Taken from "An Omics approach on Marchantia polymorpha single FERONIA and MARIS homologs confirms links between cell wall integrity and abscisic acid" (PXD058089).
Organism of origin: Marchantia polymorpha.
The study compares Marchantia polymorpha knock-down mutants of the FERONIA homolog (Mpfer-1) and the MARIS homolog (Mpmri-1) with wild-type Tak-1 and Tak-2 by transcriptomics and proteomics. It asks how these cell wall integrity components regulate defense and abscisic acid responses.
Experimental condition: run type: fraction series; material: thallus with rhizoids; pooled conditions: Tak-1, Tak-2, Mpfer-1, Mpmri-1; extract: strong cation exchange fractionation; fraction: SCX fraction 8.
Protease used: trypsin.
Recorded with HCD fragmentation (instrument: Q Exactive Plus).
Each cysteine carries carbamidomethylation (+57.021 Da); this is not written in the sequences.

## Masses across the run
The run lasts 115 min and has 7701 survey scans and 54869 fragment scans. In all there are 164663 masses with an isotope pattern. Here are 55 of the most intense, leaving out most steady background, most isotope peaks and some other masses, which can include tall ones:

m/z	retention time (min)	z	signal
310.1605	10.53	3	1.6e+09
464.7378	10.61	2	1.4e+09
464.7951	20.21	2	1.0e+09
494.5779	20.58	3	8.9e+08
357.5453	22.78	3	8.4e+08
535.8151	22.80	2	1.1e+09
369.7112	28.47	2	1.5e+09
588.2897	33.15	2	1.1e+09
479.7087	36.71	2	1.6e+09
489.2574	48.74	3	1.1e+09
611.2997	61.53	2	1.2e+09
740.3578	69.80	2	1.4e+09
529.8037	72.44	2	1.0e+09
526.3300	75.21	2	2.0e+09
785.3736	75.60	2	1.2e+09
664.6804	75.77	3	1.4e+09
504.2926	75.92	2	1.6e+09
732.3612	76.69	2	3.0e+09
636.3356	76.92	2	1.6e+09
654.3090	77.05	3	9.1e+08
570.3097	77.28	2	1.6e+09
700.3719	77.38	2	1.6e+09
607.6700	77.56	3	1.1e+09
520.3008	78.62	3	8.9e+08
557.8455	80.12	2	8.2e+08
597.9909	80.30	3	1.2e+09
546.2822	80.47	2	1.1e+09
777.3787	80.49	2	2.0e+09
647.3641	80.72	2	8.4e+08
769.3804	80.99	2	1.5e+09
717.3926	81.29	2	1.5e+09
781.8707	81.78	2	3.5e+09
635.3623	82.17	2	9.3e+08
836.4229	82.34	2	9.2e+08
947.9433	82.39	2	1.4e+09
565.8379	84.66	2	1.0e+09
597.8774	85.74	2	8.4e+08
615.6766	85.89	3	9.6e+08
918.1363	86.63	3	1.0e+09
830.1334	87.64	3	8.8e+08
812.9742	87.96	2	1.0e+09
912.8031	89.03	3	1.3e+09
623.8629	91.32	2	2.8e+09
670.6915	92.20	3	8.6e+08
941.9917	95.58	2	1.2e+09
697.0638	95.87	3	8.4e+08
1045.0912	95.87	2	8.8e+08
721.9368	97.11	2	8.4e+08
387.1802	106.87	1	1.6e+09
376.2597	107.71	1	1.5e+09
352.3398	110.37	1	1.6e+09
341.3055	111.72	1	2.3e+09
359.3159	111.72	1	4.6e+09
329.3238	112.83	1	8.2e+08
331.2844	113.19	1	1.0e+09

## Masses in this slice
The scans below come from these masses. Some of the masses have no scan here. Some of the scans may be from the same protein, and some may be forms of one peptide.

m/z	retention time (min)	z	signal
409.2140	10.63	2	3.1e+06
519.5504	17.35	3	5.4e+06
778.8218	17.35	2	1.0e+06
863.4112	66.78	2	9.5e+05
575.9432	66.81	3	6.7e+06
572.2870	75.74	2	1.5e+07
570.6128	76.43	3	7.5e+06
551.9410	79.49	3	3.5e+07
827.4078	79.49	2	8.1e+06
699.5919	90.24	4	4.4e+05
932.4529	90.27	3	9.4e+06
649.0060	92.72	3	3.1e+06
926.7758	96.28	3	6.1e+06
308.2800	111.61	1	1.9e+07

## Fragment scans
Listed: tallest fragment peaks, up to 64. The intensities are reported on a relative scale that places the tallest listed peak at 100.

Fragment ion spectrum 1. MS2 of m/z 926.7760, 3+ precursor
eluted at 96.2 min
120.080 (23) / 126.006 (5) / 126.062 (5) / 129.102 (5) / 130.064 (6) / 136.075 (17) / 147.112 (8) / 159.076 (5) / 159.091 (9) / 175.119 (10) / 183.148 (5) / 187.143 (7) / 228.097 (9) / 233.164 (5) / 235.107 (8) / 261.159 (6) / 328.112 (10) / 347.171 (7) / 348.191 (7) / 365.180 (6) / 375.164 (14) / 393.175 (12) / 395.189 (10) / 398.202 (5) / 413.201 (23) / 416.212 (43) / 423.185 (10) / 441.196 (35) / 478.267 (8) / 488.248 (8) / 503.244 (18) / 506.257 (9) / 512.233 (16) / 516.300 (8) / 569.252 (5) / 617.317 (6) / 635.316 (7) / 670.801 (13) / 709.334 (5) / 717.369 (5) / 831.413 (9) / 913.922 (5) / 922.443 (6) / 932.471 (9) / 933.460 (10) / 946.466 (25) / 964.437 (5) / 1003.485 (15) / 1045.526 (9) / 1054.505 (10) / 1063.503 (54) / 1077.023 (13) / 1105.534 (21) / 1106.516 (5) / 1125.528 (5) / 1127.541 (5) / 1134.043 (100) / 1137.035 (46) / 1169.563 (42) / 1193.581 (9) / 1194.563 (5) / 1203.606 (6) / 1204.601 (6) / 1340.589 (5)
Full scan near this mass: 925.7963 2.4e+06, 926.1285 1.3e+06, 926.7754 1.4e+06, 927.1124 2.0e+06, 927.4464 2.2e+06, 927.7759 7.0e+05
Annotation:
Imm-F: 120.080
Imm-Y: 136.075
y1: 175.119
b3: 328.112
a4: 413.201
b4-H2O: 423.185
b4: 441.196
b5: 512.233
y4: 516.300
b6: 569.252
y11++: 670.801
y16++: 946.466
y17++: 1003.485
y18++: 1077.023
y19++: 1105.534
y20-NH3++: 1125.528
y20++: 1134.043
y21++: 1169.563
b12-NH3: 1193.581
y11: 1340.589
Best hit: [-17.0265]-QDTLAGGFNPLLLDSMYEQADANRR
Probability correct: 0.90
Protein: ENTH domain-containing protein (AXG93_3271s1420, A0A176VMN3)

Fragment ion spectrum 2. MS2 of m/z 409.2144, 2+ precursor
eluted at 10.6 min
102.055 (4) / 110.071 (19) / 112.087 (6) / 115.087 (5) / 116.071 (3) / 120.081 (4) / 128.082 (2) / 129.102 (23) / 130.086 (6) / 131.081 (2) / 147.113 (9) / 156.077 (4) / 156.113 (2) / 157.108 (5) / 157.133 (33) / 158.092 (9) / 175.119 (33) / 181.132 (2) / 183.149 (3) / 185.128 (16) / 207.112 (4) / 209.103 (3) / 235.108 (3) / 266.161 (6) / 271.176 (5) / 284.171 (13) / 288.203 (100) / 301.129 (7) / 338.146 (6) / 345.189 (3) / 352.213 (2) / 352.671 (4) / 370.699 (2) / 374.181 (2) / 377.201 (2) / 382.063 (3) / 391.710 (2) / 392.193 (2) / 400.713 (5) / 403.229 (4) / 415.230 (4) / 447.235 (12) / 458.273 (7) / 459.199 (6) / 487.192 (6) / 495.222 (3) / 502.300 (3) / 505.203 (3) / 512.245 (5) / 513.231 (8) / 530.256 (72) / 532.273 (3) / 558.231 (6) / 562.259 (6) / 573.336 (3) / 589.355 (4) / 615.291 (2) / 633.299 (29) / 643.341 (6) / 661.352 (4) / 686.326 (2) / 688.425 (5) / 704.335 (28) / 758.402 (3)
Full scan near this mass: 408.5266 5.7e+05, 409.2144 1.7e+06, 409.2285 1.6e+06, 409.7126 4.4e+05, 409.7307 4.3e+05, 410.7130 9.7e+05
Annotation:
Imm-H: 110.071
y1-H2O: 129.102
y1-NH3: 130.086
y1: 147.113
a2: 157.133
b2: 185.128
y2-H2O: 266.161
y2: 284.171
y6++: 352.671
y3: 447.235
internal ADYH: 487.192
y4: 562.259
y5-H2O: 615.291
y5: 633.299
y6-H2O: 686.326
y6: 704.335
Best hit: LAADYHK
Probability correct: 0.99
Protein: Thioredoxin domain-containing protein (Mp_5g19290, A0AAF6BK08)

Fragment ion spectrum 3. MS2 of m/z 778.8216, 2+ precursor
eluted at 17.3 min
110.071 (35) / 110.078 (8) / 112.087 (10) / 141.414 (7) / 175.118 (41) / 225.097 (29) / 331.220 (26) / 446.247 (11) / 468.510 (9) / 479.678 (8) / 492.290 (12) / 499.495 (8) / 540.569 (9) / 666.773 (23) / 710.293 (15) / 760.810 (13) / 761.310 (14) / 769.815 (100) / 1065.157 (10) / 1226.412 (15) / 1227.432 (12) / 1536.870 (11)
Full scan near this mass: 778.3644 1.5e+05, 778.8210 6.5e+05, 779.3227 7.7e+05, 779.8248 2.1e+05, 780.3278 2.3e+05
Annotation:
Imm-H: 110.071
Imm-R-NH3: 112.087
y1: 175.118
b2: 225.097
y2: 331.220
y3: 446.247
y11++: 666.773
y12++: 710.293
p-H2O++: 769.815
b11: 1226.412
Best hit: HSSYGGEYDDDRR
Probability correct: 0.90
Protein: ENTH domain-containing protein (AXG93_3271s1420, A0A176VMN3)

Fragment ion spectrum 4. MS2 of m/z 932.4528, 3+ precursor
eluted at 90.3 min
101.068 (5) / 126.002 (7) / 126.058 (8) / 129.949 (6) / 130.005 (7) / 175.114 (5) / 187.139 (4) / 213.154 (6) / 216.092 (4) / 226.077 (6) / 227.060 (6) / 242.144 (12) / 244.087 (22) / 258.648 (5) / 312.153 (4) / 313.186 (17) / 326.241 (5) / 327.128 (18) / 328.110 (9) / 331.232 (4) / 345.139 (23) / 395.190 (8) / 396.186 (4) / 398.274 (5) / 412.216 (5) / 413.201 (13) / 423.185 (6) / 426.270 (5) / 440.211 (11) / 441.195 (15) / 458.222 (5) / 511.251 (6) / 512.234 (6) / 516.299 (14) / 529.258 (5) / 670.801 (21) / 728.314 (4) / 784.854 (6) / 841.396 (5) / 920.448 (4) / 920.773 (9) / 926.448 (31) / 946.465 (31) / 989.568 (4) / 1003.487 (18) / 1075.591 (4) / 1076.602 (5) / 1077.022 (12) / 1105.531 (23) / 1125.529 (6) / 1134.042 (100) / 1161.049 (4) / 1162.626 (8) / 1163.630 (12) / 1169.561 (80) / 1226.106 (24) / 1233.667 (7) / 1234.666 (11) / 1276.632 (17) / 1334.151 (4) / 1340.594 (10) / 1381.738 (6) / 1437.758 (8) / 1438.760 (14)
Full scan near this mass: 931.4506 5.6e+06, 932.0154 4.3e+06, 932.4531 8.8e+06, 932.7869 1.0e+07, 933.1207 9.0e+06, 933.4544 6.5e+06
Relative to scan 1, this peptide measures about 17.03 Da heavier. The peaks in common include scan 1's y11, y11++, y16++, y17++, y18++, y19++, y20++ and y21++. Shifted by that mass: that scan's b3 to 345.139, b4 to 458.222, b5 to 529.258.
Annotation:
b3-H2O: 327.128
b3-NH3: 328.110
b3: 345.139
b4-H2O: 440.211
b4-NH3: 441.195
b4: 458.222
b5-H2O: 511.251
b5-NH3: 512.234
y4: 516.299
b5: 529.258
y11++: 670.801
y12++: 728.314
y13++: 784.854
y14++: 841.396
p-H2O+++: 926.448
y16++: 946.465
y17++: 1003.487
y18++: 1077.022
y19++: 1105.531
y20-NH3++: 1125.529
y20++: 1134.042
y21-NH3++: 1161.049
y21++: 1169.561
y22++: 1226.106
y23++: 1276.632
y24++: 1334.151
y11: 1340.594
Best hit: QDTLAGGFNPLLLDSMYEQADANRR
Probability correct: 0.99
Protein: ENTH domain-containing protein (AXG93_3271s1420, A0A176VMN3)

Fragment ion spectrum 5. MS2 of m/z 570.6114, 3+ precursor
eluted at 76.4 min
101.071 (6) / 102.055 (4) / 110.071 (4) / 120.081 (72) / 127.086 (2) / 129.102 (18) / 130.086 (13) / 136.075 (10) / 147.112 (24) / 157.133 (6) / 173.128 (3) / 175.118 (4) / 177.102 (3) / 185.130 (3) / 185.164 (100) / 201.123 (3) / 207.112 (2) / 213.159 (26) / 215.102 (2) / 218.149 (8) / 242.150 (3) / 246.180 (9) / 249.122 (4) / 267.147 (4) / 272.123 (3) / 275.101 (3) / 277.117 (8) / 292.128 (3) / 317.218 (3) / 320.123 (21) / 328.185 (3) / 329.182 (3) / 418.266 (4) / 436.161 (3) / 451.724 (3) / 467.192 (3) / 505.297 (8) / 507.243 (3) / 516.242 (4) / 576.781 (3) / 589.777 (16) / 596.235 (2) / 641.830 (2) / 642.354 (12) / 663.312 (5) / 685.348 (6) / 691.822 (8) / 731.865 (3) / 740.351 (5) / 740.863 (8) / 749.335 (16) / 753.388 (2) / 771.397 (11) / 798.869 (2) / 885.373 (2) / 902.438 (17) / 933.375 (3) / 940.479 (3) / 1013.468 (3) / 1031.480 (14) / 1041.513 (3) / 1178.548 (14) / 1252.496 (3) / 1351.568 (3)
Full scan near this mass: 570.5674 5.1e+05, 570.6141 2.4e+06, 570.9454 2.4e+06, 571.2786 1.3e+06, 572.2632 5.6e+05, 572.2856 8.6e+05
Annotation:
Imm-E: 102.055
Imm-H: 110.071
Imm-F: 120.081
y1-H2O: 129.102
y1-NH3: 130.086
y1: 147.112
a2: 185.164
y4-NH3++: 201.123
b2: 213.159
internal VD: 215.102
y2: 246.180
internal FE-CO: 249.122
internal VDG: 272.123
internal FE: 277.117
y3: 317.218
internal DGF: 320.123
b3: 328.185
y4: 418.266
y8++: 451.724
internal DGFF: 467.192
y5: 505.297
y9-H2O++: 507.243
y9++: 516.242
y10++: 589.777
y6: 642.354
y11++: 663.312
y12++: 691.822
y13++: 749.335
y7-H2O: 753.388
y7: 771.397
y14++: 798.869
y8: 902.438
y9-H2O: 1013.468
y9: 1031.480
y10: 1178.548
Best hit: LVDGFFEMEHSTAVK
Probability correct: 0.99
Protein: ENTH domain-containing protein (AXG93_3271s1420, A0A176VMN3)

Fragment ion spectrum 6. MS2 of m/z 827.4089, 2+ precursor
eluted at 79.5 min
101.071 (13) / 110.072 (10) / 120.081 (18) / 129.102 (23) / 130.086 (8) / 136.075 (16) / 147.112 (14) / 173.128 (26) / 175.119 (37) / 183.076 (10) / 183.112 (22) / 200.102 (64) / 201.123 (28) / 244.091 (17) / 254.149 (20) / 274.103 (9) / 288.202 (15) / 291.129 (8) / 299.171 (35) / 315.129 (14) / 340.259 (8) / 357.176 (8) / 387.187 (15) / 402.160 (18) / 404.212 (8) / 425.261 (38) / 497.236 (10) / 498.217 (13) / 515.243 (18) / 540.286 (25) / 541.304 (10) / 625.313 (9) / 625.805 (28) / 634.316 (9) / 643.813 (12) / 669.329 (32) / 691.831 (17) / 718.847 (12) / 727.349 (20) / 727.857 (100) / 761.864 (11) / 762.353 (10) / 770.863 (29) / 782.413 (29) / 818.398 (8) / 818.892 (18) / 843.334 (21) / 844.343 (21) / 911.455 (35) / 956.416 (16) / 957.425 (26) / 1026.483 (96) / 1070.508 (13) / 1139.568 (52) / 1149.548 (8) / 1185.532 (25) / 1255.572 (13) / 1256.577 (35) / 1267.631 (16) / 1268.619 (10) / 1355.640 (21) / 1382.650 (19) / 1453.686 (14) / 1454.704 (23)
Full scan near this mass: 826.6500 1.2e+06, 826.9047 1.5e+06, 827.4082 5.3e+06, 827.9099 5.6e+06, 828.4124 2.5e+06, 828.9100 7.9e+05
Annotation:
Imm-Q: 101.071
Imm-H: 110.072
a2: 173.128
y1: 175.119
b2-H2O: 183.112
b2: 201.123
internal DQ: 244.091
b3-H2O: 254.149
internal SAD: 274.103
y2: 288.202
internal ADQ: 315.129
internal DQL: 357.176
b4: 387.187
internal SADQ: 402.160
y3: 425.261
b5-H2O: 497.236
b5-NH3: 498.217
b5: 515.243
y4: 540.286
y10-H2O++: 625.313
y10-NH3++: 625.805
y10++: 634.316
y5: 669.329
y11++: 691.831
y12++: 727.349
y13-H2O++: 761.864
y13-NH3++: 762.353
y13++: 770.863
y6: 782.413
p-H2O++: 818.398
p-NH3++: 818.892
y7: 911.455
y8: 1026.483
y9: 1139.568
y10: 1267.631
y11: 1382.650
y12: 1453.686
Best hit: ISADQLDELEDHLR
Probability correct: 0.99
Protein: ENTH domain-containing protein (AXG93_3271s1420, A0A176VMN3)

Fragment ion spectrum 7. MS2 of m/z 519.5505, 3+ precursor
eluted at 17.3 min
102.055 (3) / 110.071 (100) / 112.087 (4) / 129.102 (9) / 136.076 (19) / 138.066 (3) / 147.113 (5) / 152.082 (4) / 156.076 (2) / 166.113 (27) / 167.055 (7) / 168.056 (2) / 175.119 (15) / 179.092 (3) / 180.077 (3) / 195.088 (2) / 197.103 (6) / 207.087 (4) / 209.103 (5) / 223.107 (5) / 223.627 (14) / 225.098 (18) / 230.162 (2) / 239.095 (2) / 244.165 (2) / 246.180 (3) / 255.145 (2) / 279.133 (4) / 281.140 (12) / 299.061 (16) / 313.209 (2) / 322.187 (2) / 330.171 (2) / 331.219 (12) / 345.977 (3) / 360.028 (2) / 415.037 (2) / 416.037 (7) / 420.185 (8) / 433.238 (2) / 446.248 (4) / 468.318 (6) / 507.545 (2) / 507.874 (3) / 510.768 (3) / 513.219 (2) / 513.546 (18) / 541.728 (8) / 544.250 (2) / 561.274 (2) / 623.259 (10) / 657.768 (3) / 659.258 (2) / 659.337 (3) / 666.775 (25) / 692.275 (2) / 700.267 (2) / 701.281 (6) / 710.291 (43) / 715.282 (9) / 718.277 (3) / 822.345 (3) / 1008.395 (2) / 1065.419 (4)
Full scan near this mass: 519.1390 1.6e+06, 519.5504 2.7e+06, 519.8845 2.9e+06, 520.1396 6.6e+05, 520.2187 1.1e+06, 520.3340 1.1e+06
Same neutral mass as scan 3, in a different charge state and at about the same time. Recurring here: scan 3's b2, y1, y2, y3, y11++ and y12++.
Annotation:
Imm-E: 102.055
Imm-H: 110.071
Imm-R-NH3: 112.087
Imm-Y: 136.076
y2++: 166.113
y1: 175.119
a2: 197.103
b2-H2O: 207.087
y3++: 223.627
b2: 225.098
y4++: 281.140
y2-H2O: 313.209
y2: 331.219
y6++: 420.185
y3: 446.248
y8++: 513.219
p-H2O+++: 513.546
y9++: 541.728
y4-NH3: 544.250
y4: 561.274
y10++: 623.259
y11-H2O++: 657.768
y11++: 666.775
b7-H2O: 700.267
y12-H2O++: 701.281
y12++: 710.291
b7: 718.277
y8-NH3: 1008.395
y9-NH3: 1065.419
Best hit: HSSYGGEYDDDRR
Probability correct: 0.99
Protein: ENTH domain-containing protein (AXG93_3271s1420, A0A176VMN3)

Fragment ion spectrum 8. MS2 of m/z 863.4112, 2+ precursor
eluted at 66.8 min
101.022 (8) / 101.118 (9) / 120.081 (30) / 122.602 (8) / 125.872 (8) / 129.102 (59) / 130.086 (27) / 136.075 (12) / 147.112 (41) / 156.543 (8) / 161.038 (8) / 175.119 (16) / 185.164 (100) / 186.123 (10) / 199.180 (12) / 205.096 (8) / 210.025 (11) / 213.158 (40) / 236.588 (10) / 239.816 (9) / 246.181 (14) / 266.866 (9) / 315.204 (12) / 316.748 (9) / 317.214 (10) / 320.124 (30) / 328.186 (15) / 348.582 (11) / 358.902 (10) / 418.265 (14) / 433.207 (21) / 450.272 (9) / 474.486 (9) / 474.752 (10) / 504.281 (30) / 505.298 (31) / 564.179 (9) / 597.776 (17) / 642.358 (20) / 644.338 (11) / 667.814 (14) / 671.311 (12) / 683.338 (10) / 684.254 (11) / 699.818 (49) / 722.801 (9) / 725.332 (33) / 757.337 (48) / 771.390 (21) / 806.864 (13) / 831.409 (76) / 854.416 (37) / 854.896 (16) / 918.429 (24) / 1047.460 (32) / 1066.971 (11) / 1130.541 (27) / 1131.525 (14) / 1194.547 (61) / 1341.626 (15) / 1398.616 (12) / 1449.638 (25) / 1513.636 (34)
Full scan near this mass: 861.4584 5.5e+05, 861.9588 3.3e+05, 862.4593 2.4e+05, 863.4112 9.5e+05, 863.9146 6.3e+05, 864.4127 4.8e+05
Relative to scan 5, this peptide measures about 16.00 Da heavier. Recurring here: that scan's b3, y1, y2, y3, y4, y5, y6 and y7. Shifted by that mass, divided by the ion's charge: that scan's y8 to 918.429, y9 to 1047.460, y10 to 1194.547, y10++ to 597.776, y11++ to 671.311.
Annotation:
Imm-F: 120.081
y1-H2O: 129.102
y1-NH3: 130.086
y1: 147.112
a2: 185.164
internal GF: 205.096
b2: 213.158
y2: 246.181
y3: 317.214
internal DGF: 320.124
b3: 328.186
y4: 418.265
y5: 505.298
y10++: 597.776
y6: 642.358
y11++: 671.311
y12++: 699.818
y13-CH4SO++: 725.332
y13++: 757.337
y7: 771.390
y14++: 806.864
p-CH4SO++: 831.409
p-H2O++: 854.416
p-NH3++: 854.896
y8: 918.429
y9: 1047.460
y10-CH4SO: 1130.541
y10: 1194.547
y11: 1341.626
y12: 1398.616
y13: 1513.636
Best hit: LVDGFFEM[+15.9949]EHSTAVK
Probability correct: 0.99
Protein: ENTH domain-containing protein (AXG93_3271s1420, A0A176VMN3)

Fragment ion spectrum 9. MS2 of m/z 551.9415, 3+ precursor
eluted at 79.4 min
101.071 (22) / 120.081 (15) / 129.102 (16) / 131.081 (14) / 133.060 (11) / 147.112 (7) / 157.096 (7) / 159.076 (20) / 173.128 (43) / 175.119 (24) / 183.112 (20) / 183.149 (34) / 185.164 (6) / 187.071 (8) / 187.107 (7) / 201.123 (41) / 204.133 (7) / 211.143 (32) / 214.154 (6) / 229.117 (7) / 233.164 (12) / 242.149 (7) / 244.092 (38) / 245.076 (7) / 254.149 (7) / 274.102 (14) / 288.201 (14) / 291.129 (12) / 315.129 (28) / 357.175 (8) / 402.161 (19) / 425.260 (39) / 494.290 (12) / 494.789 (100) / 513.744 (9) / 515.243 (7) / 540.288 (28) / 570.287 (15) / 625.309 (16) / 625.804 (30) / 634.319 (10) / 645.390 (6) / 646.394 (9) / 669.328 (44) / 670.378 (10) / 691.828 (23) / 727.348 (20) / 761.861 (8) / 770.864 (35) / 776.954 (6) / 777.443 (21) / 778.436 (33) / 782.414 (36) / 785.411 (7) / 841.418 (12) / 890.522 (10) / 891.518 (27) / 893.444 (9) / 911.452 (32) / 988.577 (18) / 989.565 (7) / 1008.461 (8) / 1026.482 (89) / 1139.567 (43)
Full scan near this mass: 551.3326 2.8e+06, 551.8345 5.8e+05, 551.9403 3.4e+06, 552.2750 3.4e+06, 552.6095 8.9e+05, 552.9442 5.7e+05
The same neutral mass as scan 6, in a different charge state and at about the same time. Recurring here: scan 6's y6, y7, y8, y9, y10++, y11++, y12++ and y13++.
Annotation:
Imm-Q: 101.071
internal SA-CO: 131.081
internal SA: 159.076
a2: 173.128
y1: 175.119
b2-H2O: 183.112
internal AD: 187.071
b2: 201.123
internal QL-CO: 214.154
internal LD: 229.117
internal QL: 242.149
internal DQ: 244.092
internal DE: 245.076
b3-H2O: 254.149
internal SAD: 274.102
y2: 288.201
internal ADQ: 315.129
internal DQL: 357.175
internal SADQ: 402.161
y3: 425.260
y8++: 513.744
b5: 515.243
y4: 540.288
y9++: 570.287
y10-H2O++: 625.309
y10-NH3++: 625.804
y10++: 634.319
y5: 669.328
y11++: 691.828
y12++: 727.348
y13-H2O++: 761.861
y13++: 770.864
y6: 782.414
y7-H2O: 893.444
y7: 911.452
y8: 1026.482
y9: 1139.567
Best hit: ISADQLDELEDHLR
Probability correct: 0.99
Protein: ENTH domain-containing protein (AXG93_3271s1420, A0A176VMN3)

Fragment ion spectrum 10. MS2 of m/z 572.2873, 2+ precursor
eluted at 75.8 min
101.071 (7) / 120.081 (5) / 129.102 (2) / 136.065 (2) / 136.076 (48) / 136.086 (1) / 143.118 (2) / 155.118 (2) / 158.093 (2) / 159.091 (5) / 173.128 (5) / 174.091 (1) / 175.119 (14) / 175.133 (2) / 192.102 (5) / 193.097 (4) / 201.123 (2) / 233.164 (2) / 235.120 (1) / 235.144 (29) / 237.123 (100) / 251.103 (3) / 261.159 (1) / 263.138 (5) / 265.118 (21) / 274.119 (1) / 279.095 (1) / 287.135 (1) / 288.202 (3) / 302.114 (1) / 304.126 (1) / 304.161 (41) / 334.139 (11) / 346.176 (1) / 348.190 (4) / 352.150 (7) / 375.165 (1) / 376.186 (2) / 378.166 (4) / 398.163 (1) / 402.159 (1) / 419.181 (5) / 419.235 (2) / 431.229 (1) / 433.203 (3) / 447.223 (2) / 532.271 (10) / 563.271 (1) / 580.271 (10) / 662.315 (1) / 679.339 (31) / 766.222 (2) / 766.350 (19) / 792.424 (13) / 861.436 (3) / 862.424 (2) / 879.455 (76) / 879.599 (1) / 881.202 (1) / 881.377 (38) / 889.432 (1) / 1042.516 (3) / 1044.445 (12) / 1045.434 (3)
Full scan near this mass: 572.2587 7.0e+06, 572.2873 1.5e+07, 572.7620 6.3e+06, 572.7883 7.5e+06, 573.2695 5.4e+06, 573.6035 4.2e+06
Annotation:
Imm-F: 120.081
Imm-Y: 136.076
y1-NH3: 158.093
internal SL-CO: 173.128
y1: 175.119
internal SL: 201.123
internal LF-CO: 233.164
a2: 237.123
internal YS: 251.103
internal LF: 261.159
b2: 265.118
y2-NH3: 287.135
y2: 304.161
b3-H2O: 334.139
internal SLF: 348.190
b3: 352.150
internal FLD: 376.186
y3-NH3: 402.159
y7-H2O++: 431.229
b4-H2O: 447.223
y4: 532.271
y5-NH3: 662.315
y5: 679.339
y6: 792.424
y7-NH3: 862.424
y7: 879.455
y8: 1042.516
Best hit: TYSLFLDER
Probability correct: 0.99
Protein: ENTH domain-containing protein (AXG93_3271s1420, A0A176VMN3)
Probable second peptide in the scan: VYDWFEER, charge 2, m/z 572.26; its peaks: b2 263.138, b3 378.166, y3 433.203, y4 580.271, y5 766.350, y6 881.377, y7 1044.445

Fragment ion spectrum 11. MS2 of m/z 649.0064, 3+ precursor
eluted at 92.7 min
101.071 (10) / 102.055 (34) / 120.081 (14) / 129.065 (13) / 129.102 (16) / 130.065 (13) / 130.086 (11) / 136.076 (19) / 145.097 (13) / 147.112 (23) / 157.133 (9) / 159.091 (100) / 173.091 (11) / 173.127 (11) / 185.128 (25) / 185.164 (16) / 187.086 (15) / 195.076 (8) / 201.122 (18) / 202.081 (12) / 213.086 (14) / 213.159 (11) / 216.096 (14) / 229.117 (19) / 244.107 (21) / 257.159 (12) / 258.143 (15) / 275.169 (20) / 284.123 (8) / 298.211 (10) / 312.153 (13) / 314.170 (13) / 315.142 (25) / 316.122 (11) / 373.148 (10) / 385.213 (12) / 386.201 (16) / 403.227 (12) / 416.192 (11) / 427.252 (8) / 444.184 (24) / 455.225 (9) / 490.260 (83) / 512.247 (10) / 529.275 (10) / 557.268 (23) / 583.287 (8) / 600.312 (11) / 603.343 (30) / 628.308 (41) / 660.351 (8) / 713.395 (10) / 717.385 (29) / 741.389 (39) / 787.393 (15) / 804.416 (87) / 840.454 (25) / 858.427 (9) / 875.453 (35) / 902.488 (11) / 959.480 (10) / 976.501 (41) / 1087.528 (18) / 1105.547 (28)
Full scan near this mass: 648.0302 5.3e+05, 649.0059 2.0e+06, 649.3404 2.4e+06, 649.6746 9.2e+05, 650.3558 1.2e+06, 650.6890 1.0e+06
Annotation:
a2: 101.071
Imm-E: 102.055
b2: 129.065
y1-H2O: 129.102
y1-NH3: 130.086
internal TA-CO: 145.097
y1: 147.112
internal LA-CO: 157.133
Imm-W: 159.091
internal TA: 173.091
internal LS-CO: 173.127
internal LA: 185.128
internal LV-CO: 185.164
internal LS: 201.122
internal SN: 202.081
internal LV: 213.159
internal SQ: 216.096
internal VE: 229.117
internal GW: 244.107
y2-H2O: 257.159
y2-NH3: 258.143
y2: 275.169
internal LAL: 298.211
internal ELA: 314.170
b3: 315.142
internal GWE: 373.148
y3-NH3: 386.201
y3: 403.227
a4: 416.192
internal ELAL: 427.252
b4: 444.184
y4: 490.260
a5: 529.275
b5: 557.268
a6: 600.312
y5: 603.343
b6: 628.308
a7: 713.395
y6: 717.385
b7: 741.389
y7-NH3: 787.393
y7: 804.416
b8: 840.454
y8-NH3: 858.427
y8: 875.453
y9-NH3: 959.480
y9: 976.501
y10-H2O: 1087.528
y10: 1105.547
Best hit: AGWELALVETASNLSQQK
Probability correct: 0.99
Protein: ENTH domain-containing protein (AXG93_3271s1420, A0A176VMN3)

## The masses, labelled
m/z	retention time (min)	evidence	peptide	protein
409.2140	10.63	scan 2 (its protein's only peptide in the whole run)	LAADYHK	Thioredoxin domain-containing protein (A0AAF6BK08) (rests on one peptide)
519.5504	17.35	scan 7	HSSYGGEYDDDRR	ENTH domain-containing protein (A0A176VMN3)
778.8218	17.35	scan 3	HSSYGGEYDDDRR	ENTH domain-containing protein (A0A176VMN3)
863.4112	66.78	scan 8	LVDGFFEM[+15.9949]EHSTAVK	ENTH domain-containing protein (A0A176VMN3)
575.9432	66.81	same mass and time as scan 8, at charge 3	LVDGFFEM[+15.9949]EHSTAVK	ENTH domain-containing protein (A0A176VMN3)
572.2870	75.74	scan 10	TYSLFLDER	ENTH domain-containing protein (A0A176VMN3)
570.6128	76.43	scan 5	LVDGFFEMEHSTAVK	ENTH domain-containing protein (A0A176VMN3)
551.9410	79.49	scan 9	ISADQLDELEDHLR	ENTH domain-containing protein (A0A176VMN3)
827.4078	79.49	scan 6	ISADQLDELEDHLR	ENTH domain-containing protein (A0A176VMN3)
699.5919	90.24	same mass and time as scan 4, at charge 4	QDTLAGGFNPLLLDSMYEQADANRR	ENTH domain-containing protein (A0A176VMN3)
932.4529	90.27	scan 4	QDTLAGGFNPLLLDSMYEQADANRR	ENTH domain-containing protein (A0A176VMN3)
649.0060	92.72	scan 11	AGWELALVETASNLSQQK	ENTH domain-containing protein (A0A176VMN3)
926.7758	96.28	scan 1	[-17.0265]-QDTLAGGFNPLLLDSMYEQADANRR	ENTH domain-containing protein (A0A176VMN3)
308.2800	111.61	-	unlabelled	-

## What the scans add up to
- Scans 1, 3, 4, 5, 6, 7, 8, 9, 10 and 11: 6 peptides of ENTH domain-containing protein (AXG93_3271s1420, A0A176VMN3). These scans cover residues 142-150, 191-203, 281-295, 334-347 and 470-512 of its 762 residues.